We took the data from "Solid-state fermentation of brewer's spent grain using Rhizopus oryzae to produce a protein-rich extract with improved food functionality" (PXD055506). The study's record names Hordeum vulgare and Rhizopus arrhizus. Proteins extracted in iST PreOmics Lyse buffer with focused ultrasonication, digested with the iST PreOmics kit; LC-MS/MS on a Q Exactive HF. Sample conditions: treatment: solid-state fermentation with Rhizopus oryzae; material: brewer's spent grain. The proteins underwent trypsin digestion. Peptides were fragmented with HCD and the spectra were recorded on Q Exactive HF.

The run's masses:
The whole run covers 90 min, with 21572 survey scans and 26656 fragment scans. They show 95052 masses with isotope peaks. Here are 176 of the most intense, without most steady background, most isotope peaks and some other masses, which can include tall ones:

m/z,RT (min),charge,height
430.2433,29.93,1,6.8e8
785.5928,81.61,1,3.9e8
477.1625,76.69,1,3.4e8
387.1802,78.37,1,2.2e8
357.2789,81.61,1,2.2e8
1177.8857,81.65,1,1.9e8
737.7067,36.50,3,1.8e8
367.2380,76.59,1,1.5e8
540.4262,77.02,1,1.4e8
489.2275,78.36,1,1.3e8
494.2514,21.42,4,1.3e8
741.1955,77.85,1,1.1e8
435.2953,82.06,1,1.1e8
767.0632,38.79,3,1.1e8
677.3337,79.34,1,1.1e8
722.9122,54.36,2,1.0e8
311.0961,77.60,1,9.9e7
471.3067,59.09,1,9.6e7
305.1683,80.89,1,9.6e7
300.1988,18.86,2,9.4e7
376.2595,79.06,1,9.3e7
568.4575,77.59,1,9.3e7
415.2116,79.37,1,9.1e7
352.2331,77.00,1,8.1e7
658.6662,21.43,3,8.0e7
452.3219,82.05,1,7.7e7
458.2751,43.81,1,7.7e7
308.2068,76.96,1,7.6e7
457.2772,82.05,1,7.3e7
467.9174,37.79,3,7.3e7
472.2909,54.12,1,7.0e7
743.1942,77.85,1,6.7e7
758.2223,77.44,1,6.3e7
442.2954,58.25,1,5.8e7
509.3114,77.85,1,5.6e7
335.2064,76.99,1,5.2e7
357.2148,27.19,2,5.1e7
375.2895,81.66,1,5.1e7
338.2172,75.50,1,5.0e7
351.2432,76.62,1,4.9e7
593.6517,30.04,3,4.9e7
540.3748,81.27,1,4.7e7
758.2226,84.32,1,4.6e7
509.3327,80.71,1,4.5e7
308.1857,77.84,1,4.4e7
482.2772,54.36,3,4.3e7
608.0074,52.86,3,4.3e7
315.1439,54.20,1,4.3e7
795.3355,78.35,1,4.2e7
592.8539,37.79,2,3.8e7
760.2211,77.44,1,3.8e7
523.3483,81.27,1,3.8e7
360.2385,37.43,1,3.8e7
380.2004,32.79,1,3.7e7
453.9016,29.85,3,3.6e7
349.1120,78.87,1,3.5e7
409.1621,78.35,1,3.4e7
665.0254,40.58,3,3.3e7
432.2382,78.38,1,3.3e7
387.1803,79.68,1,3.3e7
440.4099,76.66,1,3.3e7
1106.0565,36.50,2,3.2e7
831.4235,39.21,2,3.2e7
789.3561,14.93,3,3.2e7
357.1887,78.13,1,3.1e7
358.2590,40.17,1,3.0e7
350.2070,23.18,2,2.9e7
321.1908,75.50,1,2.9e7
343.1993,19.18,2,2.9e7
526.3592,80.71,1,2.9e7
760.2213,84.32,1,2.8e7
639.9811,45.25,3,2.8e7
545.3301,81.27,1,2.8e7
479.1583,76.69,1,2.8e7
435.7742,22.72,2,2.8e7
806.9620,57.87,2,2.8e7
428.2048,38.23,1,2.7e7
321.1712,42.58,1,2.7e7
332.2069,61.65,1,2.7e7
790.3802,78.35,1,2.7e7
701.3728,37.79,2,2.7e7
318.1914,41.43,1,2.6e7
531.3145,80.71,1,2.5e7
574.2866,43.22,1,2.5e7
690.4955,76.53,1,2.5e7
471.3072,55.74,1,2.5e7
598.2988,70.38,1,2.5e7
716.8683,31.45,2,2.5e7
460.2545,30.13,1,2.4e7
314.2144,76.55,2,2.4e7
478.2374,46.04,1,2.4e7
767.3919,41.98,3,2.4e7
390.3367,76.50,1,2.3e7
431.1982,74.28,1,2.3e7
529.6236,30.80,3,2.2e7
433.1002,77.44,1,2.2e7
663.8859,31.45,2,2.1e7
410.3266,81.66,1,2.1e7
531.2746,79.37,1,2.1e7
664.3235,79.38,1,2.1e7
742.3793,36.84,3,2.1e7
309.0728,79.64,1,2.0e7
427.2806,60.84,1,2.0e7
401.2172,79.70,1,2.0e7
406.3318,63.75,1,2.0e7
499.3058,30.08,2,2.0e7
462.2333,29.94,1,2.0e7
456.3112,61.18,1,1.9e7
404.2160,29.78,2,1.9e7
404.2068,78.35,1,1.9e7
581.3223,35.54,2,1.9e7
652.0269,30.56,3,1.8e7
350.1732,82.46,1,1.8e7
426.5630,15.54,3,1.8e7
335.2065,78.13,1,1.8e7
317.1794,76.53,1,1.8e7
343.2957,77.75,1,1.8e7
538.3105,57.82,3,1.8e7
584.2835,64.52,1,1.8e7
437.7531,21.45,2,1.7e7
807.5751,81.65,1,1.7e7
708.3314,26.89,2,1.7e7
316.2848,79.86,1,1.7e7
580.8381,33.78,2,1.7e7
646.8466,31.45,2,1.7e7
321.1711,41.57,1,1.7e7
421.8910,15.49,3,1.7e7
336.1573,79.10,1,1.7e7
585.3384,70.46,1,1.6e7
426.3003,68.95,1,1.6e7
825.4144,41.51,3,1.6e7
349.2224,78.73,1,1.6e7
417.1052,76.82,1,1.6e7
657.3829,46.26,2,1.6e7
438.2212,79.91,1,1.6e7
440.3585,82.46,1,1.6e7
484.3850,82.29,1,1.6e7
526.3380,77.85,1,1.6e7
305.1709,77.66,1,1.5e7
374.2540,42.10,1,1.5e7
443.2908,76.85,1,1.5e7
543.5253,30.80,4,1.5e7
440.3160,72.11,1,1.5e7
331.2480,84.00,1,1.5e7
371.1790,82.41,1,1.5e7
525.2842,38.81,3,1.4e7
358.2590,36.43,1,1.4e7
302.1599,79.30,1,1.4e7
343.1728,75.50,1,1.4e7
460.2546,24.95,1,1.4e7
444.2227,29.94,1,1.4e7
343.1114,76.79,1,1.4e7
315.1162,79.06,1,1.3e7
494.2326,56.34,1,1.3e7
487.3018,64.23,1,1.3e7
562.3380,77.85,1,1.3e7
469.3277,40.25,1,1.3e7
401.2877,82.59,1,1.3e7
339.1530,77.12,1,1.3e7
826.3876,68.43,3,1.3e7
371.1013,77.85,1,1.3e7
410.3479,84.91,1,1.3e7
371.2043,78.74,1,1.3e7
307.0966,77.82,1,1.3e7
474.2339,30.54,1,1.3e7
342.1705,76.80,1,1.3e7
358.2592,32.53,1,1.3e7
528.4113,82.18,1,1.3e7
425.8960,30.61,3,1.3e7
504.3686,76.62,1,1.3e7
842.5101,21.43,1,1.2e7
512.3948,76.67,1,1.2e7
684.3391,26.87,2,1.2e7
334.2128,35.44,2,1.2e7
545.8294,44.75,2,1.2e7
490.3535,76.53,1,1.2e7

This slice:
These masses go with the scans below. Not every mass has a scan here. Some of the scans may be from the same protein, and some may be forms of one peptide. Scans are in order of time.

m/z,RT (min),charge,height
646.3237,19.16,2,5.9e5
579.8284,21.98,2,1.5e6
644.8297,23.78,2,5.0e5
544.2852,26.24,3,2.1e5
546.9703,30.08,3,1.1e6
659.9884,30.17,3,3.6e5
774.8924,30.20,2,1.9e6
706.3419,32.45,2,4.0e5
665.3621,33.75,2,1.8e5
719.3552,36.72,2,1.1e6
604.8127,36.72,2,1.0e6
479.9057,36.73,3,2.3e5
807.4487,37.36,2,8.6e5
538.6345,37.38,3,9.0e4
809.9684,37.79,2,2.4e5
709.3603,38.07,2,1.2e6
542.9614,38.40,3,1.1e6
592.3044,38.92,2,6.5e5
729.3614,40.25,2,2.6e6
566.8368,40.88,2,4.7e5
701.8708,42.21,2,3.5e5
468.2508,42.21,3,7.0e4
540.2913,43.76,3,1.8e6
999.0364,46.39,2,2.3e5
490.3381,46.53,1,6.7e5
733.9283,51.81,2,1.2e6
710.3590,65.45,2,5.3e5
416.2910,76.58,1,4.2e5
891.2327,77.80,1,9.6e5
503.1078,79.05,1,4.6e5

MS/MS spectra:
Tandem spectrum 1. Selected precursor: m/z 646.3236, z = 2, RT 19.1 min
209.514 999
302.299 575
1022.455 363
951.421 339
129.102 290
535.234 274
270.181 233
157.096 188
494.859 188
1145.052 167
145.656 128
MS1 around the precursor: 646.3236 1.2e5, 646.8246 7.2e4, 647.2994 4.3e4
Ions assigned: 535.234 y5 | 951.421 y9 | 1022.455 y10 +A | 157.096 b2 +GV | 270.181 b3 +I | 129.102 a2
Candidates, best first:
  GVIASTEVSADDK [probable, 90%]
From: ATP-grasp domain-containing protein (G6F51_000841, A0A9P6YNA1)

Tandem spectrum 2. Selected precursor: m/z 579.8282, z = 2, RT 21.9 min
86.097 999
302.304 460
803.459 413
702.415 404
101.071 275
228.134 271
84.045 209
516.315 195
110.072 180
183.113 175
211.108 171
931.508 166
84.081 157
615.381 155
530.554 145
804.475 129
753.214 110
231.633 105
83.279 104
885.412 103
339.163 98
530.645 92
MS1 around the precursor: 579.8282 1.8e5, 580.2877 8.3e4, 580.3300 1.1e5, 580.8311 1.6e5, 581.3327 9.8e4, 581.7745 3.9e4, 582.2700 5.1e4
Ions assigned: 516.315 y4 | 615.381 y5 +V | 702.415 y6 +S | 803.459 y7 +T | 931.508 y8 +Q | 228.134 b2 +LN | 211.108 b2-NH3 | 339.163 b3-NH3 | 84.045 immonium E-H2O | 86.097 immonium L/I | 101.071 immonium Q
Candidates, best first:
  LNQTSVLVER [secure, 99%]
From: Cytochrome c oxidase subunit 2 (cox2, Q3T4D4)

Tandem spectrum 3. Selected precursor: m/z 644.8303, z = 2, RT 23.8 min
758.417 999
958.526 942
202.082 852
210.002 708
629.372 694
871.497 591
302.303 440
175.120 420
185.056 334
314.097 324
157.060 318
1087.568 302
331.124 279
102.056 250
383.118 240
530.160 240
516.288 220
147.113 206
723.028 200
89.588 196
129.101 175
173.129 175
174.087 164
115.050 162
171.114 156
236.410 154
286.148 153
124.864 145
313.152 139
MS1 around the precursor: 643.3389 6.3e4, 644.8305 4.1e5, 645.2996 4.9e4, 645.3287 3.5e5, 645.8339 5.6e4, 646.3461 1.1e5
Ions assigned: 175.120 y1 +R | 516.288 y4 +NVQ | 629.372 y5 +L | 758.417 y6 +E | 871.497 y7 +L | 958.526 y8 +S | 1087.568 y9 +E | 202.082 b2 +SN | 331.124 b3 +E | 286.148 y2-NH3 | 185.056 b2-NH3 | 314.097 b3-NH3 | 174.087 a2 | 102.056 immonium E
Candidates, best first:
  SNESLELNVQR [secure, 99%]
From: 60S ribosomal protein L13 (G6F51_005939, A0A9P7CBQ0)

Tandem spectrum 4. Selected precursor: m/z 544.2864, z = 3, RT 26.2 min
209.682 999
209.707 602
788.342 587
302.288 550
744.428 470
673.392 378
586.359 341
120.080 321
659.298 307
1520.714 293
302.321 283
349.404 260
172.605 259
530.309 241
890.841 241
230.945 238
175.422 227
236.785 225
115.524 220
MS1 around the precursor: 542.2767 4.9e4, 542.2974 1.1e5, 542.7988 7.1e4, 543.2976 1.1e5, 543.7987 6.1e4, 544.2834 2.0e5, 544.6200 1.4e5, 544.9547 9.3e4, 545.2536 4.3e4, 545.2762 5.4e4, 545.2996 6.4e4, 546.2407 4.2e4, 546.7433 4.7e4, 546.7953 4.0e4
Ions assigned: 586.359 y5 | 673.392 y6 +S | 744.428 y7 +A | 659.298 b7 | 788.342 b8 +E
Candidates, best first:
  KGDSEAAEVASAVQLR [probable, 90%]
From: 60S ribosomal protein L13 (G6F51_005939, A0A9P7CBQ0)

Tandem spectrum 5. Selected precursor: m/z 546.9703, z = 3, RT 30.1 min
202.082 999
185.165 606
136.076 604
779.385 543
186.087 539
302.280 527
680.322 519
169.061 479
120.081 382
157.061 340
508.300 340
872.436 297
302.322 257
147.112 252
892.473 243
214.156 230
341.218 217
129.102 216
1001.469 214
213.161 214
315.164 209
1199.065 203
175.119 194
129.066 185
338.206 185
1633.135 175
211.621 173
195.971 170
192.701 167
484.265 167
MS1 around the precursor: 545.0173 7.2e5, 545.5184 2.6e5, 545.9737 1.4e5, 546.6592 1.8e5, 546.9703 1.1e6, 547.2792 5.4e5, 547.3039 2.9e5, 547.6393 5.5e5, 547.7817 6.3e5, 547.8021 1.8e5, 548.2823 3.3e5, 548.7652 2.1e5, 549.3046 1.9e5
Ions assigned: 175.119 y1 +R | 508.300 y4 +PHV | 872.436 y7 +SYN | 213.161 b2 +IV | 341.218 b3 +Q | 185.165 a2 | 136.076 immonium Y
Candidates, best first:
  IVQLLAESYNPHVR [probable, 90%]
From: 26S proteasome regulatory subunit RPN2 (G6F64_003378, A0A9P6XEJ4)

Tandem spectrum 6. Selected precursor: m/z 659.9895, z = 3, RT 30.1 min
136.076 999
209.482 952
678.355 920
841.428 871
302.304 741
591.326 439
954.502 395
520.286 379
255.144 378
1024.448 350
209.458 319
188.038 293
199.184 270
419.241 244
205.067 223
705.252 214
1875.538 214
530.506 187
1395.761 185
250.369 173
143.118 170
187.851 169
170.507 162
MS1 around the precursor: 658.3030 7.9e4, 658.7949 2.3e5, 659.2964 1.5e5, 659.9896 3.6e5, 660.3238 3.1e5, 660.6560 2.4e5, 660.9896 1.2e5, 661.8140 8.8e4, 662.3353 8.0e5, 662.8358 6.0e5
Ions assigned: 419.241 y3 +FPR | 520.286 y4 +T | 591.326 y5 +A | 678.355 y6 +S | 841.428 y7 +Y | 954.502 y8 +L | 205.067 b2 +GM[+15.9949] | 1024.448 b9 | 255.144 y2-NH3 | 136.076 immonium Y
Candidates, best first:
  GM[+15.9949]NPEHQTLLYSATFPR [probable, 90%]
From: RNA helicase (G6F64_008683, A0A9P6X4E7)

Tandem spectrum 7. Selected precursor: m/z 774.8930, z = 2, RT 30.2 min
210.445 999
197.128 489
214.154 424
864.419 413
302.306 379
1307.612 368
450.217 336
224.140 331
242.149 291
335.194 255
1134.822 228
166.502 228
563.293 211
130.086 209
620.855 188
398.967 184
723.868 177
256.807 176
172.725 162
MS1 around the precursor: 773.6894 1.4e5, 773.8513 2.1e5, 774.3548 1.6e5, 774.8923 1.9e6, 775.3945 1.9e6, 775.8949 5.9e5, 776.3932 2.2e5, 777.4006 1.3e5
Ions assigned: 335.194 y3 +TSK | 450.217 y4 +D | 563.293 y5 +I | 864.419 y8 +SDV | 1307.612 y12 | 242.149 b2 +QL | 130.086 y1-NH3 | 224.140 b2-H2O | 214.154 a2
Candidates, best first:
  QLEQSVSDVIDTSK [probable, 90%]
From: ATP-grasp domain-containing protein (G6F51_000841, A0A9P6YNA1)

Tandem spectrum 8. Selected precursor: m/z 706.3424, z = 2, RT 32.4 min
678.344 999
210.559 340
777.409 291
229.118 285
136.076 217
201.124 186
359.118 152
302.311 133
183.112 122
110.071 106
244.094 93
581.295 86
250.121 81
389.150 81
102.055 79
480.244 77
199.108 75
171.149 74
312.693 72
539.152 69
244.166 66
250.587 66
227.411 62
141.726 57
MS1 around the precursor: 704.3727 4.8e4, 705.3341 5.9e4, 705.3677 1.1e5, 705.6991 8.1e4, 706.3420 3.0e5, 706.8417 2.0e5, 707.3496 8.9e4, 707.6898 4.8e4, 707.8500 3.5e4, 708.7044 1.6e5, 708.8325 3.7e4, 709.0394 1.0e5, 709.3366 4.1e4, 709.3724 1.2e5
Ions assigned: 480.244 y4 | 581.295 y5 +T | 678.344 y6 +P | 777.409 y7 +V | 229.118 b2 +LD | 201.124 a2 | 199.108 int PT | 244.094 int EN | 359.118 int DEN | 102.055 immonium E | 136.076 immonium Y
Candidates, best first:
  LDENYVPTGFEK [probable, 90%]
From: ATP-grasp domain-containing protein (G6F51_000841, A0A9P6YNA1)

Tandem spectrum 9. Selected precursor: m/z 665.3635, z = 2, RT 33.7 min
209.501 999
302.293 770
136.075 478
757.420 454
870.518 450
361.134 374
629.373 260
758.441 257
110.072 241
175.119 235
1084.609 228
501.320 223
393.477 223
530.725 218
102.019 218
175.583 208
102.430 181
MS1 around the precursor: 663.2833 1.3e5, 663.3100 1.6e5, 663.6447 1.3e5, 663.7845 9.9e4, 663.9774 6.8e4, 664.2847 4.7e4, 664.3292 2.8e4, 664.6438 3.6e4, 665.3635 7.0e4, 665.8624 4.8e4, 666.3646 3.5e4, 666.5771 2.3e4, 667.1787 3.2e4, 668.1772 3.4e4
Ions assigned: 175.119 y1 +R | 501.320 y4 +VIN | 629.373 y5 +Q | 757.420 y6 +Q | 870.518 y7 +I | 1084.609 y9 +DV | 361.134 b4
Candidates, best first:
  SSADVIQQVINR [secure, 99%]
From: K Homology domain-containing protein (G6F64_006598, A0A9P6X8N7)

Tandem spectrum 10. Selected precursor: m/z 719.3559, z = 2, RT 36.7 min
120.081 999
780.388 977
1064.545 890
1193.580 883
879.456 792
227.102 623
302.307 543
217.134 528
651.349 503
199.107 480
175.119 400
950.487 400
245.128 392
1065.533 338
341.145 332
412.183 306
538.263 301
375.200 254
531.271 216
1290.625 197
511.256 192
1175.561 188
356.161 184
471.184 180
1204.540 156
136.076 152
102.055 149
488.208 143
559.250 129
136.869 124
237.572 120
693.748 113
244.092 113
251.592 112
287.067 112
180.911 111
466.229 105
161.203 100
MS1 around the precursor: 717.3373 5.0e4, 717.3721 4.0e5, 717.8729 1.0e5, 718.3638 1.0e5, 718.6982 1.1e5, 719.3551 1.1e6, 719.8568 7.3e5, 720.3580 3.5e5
Ions assigned: 175.119 y1 +R | 375.200 y3 +AE | 538.263 y4 +Y | 651.349 y5 +L | 780.388 y6 +E | 879.456 y7 +V | 950.487 y8 +A | 1064.545 y9 +N | 1193.580 y10 +E | 1290.625 y11 +P | 245.128 b2 +FP | 488.208 b4 +EN | 559.250 b5 +A | 1175.561 y10-H2O | 356.161 b3-H2O | 471.184 b4-NH3 | 217.134 a2 | 199.107 int PE-CO | 227.102 int PE | 244.092 int EN | 341.145 int PEN | 412.183 int PENA | 102.055 immonium E | 120.081 immonium F | 136.076 immonium Y
Candidates, best first:
  FPENAVELYAER [secure, 99%]
From: 40S ribosomal protein S3 (G6F51_004335, A0A9P7BSK9)

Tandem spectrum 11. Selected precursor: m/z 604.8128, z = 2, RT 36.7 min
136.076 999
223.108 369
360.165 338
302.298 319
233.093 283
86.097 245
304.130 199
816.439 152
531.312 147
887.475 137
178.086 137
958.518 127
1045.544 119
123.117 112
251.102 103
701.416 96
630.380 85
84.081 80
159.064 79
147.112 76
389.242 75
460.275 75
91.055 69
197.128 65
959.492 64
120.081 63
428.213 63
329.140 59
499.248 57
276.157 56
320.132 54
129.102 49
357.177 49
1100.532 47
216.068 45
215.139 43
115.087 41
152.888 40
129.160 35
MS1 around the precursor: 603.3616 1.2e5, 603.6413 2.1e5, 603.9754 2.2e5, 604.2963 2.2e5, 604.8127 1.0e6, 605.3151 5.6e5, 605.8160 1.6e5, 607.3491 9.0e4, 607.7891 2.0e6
Ions assigned: 147.112 y1 +K | 276.157 y2 +E | 389.242 y3 +L | 460.275 y4 +A | 531.312 y5 +A | 630.380 y6 +V | 701.416 y7 +A | 816.439 y8 +D | 887.475 y9 +A | 958.518 y10 +A | 1045.544 y11 +S | 251.102 b2 +YS | 129.102 y1-H2O | 233.093 b2-H2O | 304.130 b3-H2O | 223.108 a2 | 357.177 int ADAV | 84.081 immonium K-NH3 | 86.097 immonium L/I | 136.076 immonium Y
Candidates, best first:
  YSAADAVAALEK [secure, 99%]
From: Cytochrome b-c1 complex subunit 2, mitochondrial (G6F51_011251, A0A9P7C593)

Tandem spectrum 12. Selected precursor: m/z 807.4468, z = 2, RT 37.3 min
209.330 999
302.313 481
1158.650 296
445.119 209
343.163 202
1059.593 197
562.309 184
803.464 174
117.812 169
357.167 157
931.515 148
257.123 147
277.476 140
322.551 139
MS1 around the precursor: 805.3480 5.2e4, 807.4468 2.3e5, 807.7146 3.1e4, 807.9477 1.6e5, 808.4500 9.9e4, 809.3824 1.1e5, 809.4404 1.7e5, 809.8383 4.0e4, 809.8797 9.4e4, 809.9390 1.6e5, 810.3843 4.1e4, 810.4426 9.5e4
Ions assigned: 562.309 y5 | 803.464 y7 +IQ | 931.515 y8 +Q | 1059.593 y9 +Q | 1158.650 y10 +V | 343.163 b4
Candidates, best first:
  AGVDIVQQIQSTNLK [probable, 90%]
From: ATP-grasp domain-containing protein (G6F51_000841, A0A9P6YNA1)

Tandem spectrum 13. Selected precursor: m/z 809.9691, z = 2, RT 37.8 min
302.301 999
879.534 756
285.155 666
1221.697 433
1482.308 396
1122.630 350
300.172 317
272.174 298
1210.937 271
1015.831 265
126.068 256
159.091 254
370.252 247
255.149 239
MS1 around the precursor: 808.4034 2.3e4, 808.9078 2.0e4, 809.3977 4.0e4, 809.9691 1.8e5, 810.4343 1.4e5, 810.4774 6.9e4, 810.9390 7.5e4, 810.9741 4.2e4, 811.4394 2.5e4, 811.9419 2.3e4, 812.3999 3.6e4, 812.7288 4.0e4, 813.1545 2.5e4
Ions assigned: 879.534 y8 | 1122.630 y10 +NE | 1221.697 y11 +V | 285.155 b3 +LGN
Candidates, best first:
  LGNLVNEPLPAVVQR [probable, 90%]
From: Nucleosome assembly protein (G6F51_002025, A0A9P6YLW5)

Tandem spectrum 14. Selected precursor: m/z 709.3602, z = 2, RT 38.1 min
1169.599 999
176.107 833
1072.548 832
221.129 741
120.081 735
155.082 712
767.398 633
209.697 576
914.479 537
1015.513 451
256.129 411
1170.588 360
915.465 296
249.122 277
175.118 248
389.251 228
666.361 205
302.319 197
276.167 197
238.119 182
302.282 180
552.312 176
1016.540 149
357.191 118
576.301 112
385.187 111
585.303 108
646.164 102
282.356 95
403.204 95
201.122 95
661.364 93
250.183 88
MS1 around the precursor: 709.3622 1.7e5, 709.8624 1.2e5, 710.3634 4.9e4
Ions assigned: 175.118 y1 +R | 276.167 y2 +T | 389.251 y3 +I | 552.312 y4 +Y | 666.361 y5 +N | 767.398 y6 +T | 914.479 y7 +F | 1015.513 y8 +T | 1072.548 y9 +G | 1169.599 y10 +P | 585.303 y10(2+) | 249.122 b2 +FT | 403.204 b4 +PG | 576.301 y10-H2O(2+) | 385.187 b4-H2O | 221.129 a2 | 155.082 int PG | 238.119 int TPG-H2O | 256.129 int TPG | 120.081 immonium F
Candidates, best first:
  FTPGTFTNYITR [secure, 99%]
From: Small ribosomal subunit protein uS2 (RPS0, A0A9P7BVV6)

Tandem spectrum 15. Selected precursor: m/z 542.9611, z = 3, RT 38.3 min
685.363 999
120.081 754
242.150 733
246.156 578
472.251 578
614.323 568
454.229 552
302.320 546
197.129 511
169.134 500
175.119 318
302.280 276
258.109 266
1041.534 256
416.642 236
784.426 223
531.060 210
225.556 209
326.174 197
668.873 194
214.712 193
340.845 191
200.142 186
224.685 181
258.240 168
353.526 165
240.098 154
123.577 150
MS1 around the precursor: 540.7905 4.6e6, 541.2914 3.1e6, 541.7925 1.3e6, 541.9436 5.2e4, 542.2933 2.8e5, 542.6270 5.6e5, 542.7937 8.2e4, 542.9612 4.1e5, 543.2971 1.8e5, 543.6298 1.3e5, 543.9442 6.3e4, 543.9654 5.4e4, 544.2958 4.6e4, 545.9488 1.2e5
Ions assigned: 175.119 y1 +R | 246.156 y2 +A | 472.251 y4 +PE | 614.323 y6 +AA | 685.363 y7 +A | 784.426 y8 +V | 1041.534 y10 +EQ | 242.150 b3 +GAL | 169.134 int PV-CO | 197.129 int PV | 240.098 int EQ-H2O | 258.109 int EQ | 326.174 int PVE | 454.229 int PVEQ | 120.081 immonium F
Candidates, best first:
  GALFPVEQVAAAPEAR with an M+1 precursor [secure, 99%]
From: a variant or close relative of 60S ribosomal protein L13 (G6F51_005939, A0A9P7CBQ0)

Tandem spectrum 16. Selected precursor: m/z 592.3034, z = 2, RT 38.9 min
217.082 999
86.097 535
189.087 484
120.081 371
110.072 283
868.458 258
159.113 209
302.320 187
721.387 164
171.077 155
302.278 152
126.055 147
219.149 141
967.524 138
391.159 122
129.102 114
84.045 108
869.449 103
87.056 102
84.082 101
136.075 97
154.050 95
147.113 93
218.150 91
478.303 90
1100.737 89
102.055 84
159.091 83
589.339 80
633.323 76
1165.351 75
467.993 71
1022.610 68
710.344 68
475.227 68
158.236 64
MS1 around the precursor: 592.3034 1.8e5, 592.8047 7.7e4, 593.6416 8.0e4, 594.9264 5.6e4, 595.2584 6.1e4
Ions assigned: 147.113 y1 +K | 218.150 y2 +A | 478.303 y4 +FL | 721.387 y6 +DQ | 868.458 y7 +F | 967.524 y8 +V | 217.082 b2 +SE | 129.102 y1-H2O | 589.339 y5-NH3 | 189.087 a2 | 391.159 int FDQ | 84.045 immonium E-H2O | 84.082 immonium K-NH3 | 86.097 immonium L/I | 102.055 immonium E | 120.081 immonium F
Candidates, best first:
  SEVFDQFLAK [secure, 99%]
From: Transketolase-like pyrimidine-binding domain-containing protein (G6F64_001588, A0A9P6XHW9)

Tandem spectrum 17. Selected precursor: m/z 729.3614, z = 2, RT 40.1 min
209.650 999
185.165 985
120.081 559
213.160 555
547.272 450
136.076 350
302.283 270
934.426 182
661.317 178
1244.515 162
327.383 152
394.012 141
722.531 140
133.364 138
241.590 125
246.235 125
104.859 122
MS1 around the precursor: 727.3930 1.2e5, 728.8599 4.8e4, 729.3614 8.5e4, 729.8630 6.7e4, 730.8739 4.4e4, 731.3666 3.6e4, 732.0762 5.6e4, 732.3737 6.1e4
Ions assigned: 547.272 y5 | 661.317 y6 +N | 934.426 y8 +SW | 213.160 b2 +IV | 185.165 a2 | 120.081 immonium F | 136.076 immonium Y
Candidates, best first:
  IVFYSWNPDTSK with an M+1 precursor [probable, 90%]
From: Cofilin (G6F51_004813, A0A9P7CD04)

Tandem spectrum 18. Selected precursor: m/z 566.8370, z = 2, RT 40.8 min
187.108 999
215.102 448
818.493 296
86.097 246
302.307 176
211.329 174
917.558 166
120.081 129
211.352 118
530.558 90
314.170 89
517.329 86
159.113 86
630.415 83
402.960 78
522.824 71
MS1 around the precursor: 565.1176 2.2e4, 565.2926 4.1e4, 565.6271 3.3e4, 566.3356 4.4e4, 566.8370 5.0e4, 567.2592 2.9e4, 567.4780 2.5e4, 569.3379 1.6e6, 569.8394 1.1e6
Ions assigned: 517.329 y5 | 630.415 y6 +I | 818.493 y8 +ST | 917.558 y9 +V | 215.102 b2 +DV | 314.170 b3 +V | 187.108 a2 | 86.097 immonium L/I
Candidates, best first:
  DVVSTIGTIVK with an M+1 precursor [probable, 90%]
From: ATP-grasp domain-containing protein (G6F51_000841, A0A9P6YNA1)

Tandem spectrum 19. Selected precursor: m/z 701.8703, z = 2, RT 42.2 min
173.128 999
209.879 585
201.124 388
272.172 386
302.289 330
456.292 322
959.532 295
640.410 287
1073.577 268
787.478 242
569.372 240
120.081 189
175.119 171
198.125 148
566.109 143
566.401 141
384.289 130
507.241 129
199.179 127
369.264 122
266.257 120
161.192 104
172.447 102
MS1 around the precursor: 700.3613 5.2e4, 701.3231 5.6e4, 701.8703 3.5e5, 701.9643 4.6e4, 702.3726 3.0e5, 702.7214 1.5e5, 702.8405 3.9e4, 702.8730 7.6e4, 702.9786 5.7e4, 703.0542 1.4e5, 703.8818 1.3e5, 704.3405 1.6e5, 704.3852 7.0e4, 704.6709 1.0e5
Ions assigned: 175.119 y1 +R | 272.172 y2 +P | 456.292 y4 +AL | 569.372 y5 +I | 640.410 y6 +A | 787.478 y7 +F | 959.532 y9 +GD | 1073.577 y10 +N | 201.124 b2 +SL | 173.128 a2 | 120.081 immonium F
Candidates, best first:
  SLENGDFAIALPR [secure, 99%]
From: arginine--tRNA ligase (G6F51_008159, A0A9P6Y861)

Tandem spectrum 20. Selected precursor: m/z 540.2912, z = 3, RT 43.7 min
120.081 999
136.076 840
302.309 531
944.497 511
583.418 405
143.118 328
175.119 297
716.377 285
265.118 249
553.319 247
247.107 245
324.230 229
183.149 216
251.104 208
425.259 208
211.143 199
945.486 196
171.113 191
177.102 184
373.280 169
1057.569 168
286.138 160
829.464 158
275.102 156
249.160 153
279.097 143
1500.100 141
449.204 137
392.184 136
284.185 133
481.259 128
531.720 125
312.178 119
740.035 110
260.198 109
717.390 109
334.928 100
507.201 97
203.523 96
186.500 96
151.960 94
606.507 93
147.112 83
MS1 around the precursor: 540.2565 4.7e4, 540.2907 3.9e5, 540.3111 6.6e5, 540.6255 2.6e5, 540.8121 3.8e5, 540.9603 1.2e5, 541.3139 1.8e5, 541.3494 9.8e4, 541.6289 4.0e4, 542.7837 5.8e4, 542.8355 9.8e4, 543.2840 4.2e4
Ions assigned: 175.119 y1 +R | 312.178 y2 +H | 425.259 y3 +I | 553.319 y4 +Q | 716.377 y5 +Y | 829.464 y6 +L | 944.497 y7 +D | 1057.569 y8 +I | 171.113 b2 +LG | 143.118 a2 | 286.138 int GLD | 449.204 int GLDY | 136.076 immonium Y
Candidates, best first:
  LGLDYIDLYQIHR [secure, 99%]
From: NADP-dependent oxidoreductase domain-containing protein (G6F64_002017, A0A9P7BWK0)

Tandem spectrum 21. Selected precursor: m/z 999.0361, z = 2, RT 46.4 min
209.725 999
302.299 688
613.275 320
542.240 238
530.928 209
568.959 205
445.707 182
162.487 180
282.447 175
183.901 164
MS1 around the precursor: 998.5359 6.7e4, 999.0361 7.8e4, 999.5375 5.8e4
Ions assigned: 542.240 b5 | 613.275 b6 +A
Candidates, best first:
  DPSELAVVSSNPEILQVAK with an M+1 precursor [outside chance, 30%]
  another sequence or form [favoured, 70%]
From: ATP-grasp domain-containing protein (G6F51_000841, A0A9P6YNA1), if the peptide is right

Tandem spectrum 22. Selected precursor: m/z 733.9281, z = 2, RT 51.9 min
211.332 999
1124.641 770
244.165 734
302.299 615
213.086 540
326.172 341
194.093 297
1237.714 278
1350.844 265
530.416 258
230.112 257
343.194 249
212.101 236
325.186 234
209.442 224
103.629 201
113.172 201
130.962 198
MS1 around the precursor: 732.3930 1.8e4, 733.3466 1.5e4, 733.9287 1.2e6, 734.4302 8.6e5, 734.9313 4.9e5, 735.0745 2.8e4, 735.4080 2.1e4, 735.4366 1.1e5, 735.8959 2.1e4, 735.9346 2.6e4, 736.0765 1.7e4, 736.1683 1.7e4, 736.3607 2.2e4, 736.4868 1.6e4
Ions assigned: 244.165 y2 +PK | 1124.641 y10 | 230.112 b2 +QT | 343.194 b3 +L | 212.101 b2-H2O | 213.086 b2-NH3 | 325.186 b3-H2O | 326.172 b3-NH3
Candidates, best first:
  QTLPDIVTILEPK [probable, 85%]
  another sequence or form [outside chance, 15%]
From: 40S ribosomal protein S3 (G6F51_004335, A0A9P7BSK9)

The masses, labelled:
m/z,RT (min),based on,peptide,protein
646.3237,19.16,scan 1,GVIASTEVSADDK,ATP-grasp domain-containing protein (A0A9P6YNA1)
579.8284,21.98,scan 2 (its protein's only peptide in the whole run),LNQTSVLVER,cox2 (rests on one peptide)
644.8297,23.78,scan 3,SNESLELNVQR,60S ribosomal protein L13 (A0A9P7CBQ0)
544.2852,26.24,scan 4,KGDSEAAEVASAVQLR,60S ribosomal protein L13 (A0A9P7CBQ0)
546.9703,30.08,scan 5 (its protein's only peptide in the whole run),IVQLLAESYNPHVR,26S proteasome regulatory subunit RPN2 (A0A9P6XEJ4) (rests on one peptide)
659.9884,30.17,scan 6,GM[+15.9949]NPEHQTLLYSATFPR,RNA helicase (A0A9P6X4E7)
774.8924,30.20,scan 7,QLEQSVSDVIDTSK,ATP-grasp domain-containing protein (A0A9P6YNA1)
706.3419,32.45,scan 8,LDENYVPTGFEK,ATP-grasp domain-containing protein (A0A9P6YNA1)
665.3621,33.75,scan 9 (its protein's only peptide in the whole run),SSADVIQQVINR,K Homology domain-containing protein (A0A9P6X8N7) (rests on one peptide)
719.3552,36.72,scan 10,FPENAVELYAER,40S ribosomal protein S3 (A0A9P7BSK9)
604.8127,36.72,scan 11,YSAADAVAALEK,"Cytochrome b-c1 complex subunit 2, mitochondrial (A0A9P7C593)"
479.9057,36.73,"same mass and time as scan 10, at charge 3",FPENAVELYAER,40S ribosomal protein S3 (A0A9P7BSK9)
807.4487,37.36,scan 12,AGVDIVQQIQSTNLK,ATP-grasp domain-containing protein (A0A9P6YNA1)
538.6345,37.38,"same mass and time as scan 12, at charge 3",AGVDIVQQIQSTNLK,ATP-grasp domain-containing protein (A0A9P6YNA1)
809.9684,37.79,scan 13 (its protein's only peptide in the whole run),LGNLVNEPLPAVVQR,Nucleosome assembly protein (A0A9P6YLW5) (rests on one peptide)
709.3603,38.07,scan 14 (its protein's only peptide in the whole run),FTPGTFTNYITR,RPS0 (rests on one peptide)
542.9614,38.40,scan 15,GALFPVEQVAAAPEAR with an M+1 precursor,a variant or close relative of 60S ribosomal protein L13 (A0A9P7CBQ0)
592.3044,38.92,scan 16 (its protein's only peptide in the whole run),SEVFDQFLAK,Transketolase-like pyrimidine-binding domain-containing protein (A0A9P6XHW9) (rests on one peptide)
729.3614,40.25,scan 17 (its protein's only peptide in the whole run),IVFYSWNPDTSK with an M+1 precursor,Cofilin (A0A9P7CD04) (rests on one peptide)
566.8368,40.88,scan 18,DVVSTIGTIVK with an M+1 precursor,ATP-grasp domain-containing protein (A0A9P6YNA1)
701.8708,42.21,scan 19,SLENGDFAIALPR,arginine--tRNA ligase (A0A9P6Y861)
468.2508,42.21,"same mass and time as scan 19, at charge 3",SLENGDFAIALPR,arginine--tRNA ligase (A0A9P6Y861)
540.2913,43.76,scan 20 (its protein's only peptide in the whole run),LGLDYIDLYQIHR,NADP-dependent oxidoreductase domain-containing protein (A0A9P7BWK0) (rests on one peptide)
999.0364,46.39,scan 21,DPSELAVVSSNPEILQVAK with an M+1 precursor (only a guess),"ATP-grasp domain-containing protein (A0A9P6YNA1), if the peptide is right"
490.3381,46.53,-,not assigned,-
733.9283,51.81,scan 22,QTLPDIVTILEPK,40S ribosomal protein S3 (A0A9P7BSK9)
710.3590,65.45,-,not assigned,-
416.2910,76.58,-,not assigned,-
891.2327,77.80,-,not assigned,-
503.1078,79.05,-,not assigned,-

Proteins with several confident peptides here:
- Scans 1, 7, 8, 12 and 18: 5 peptides of ATP-grasp domain-containing protein (G6F51_000841, A0A9P6YNA1). These scans cover residues 78-92, 1426-1437, 2245-2258, 3152-3162 and 3945-3957 of its 4366 residues. Scan 21 may belong here too.
- Scans 3, 4 and 15: 3 peptides of 60S ribosomal protein L13 (G6F51_005939, A0A9P7CBQ0) or of its close relatives.
- Scans 10 and 22: 2 peptides of 40S ribosomal protein S3 (G6F51_004335, A0A9P7BSK9). These scans cover residues 81-92 and 204-216 of its 240 residues.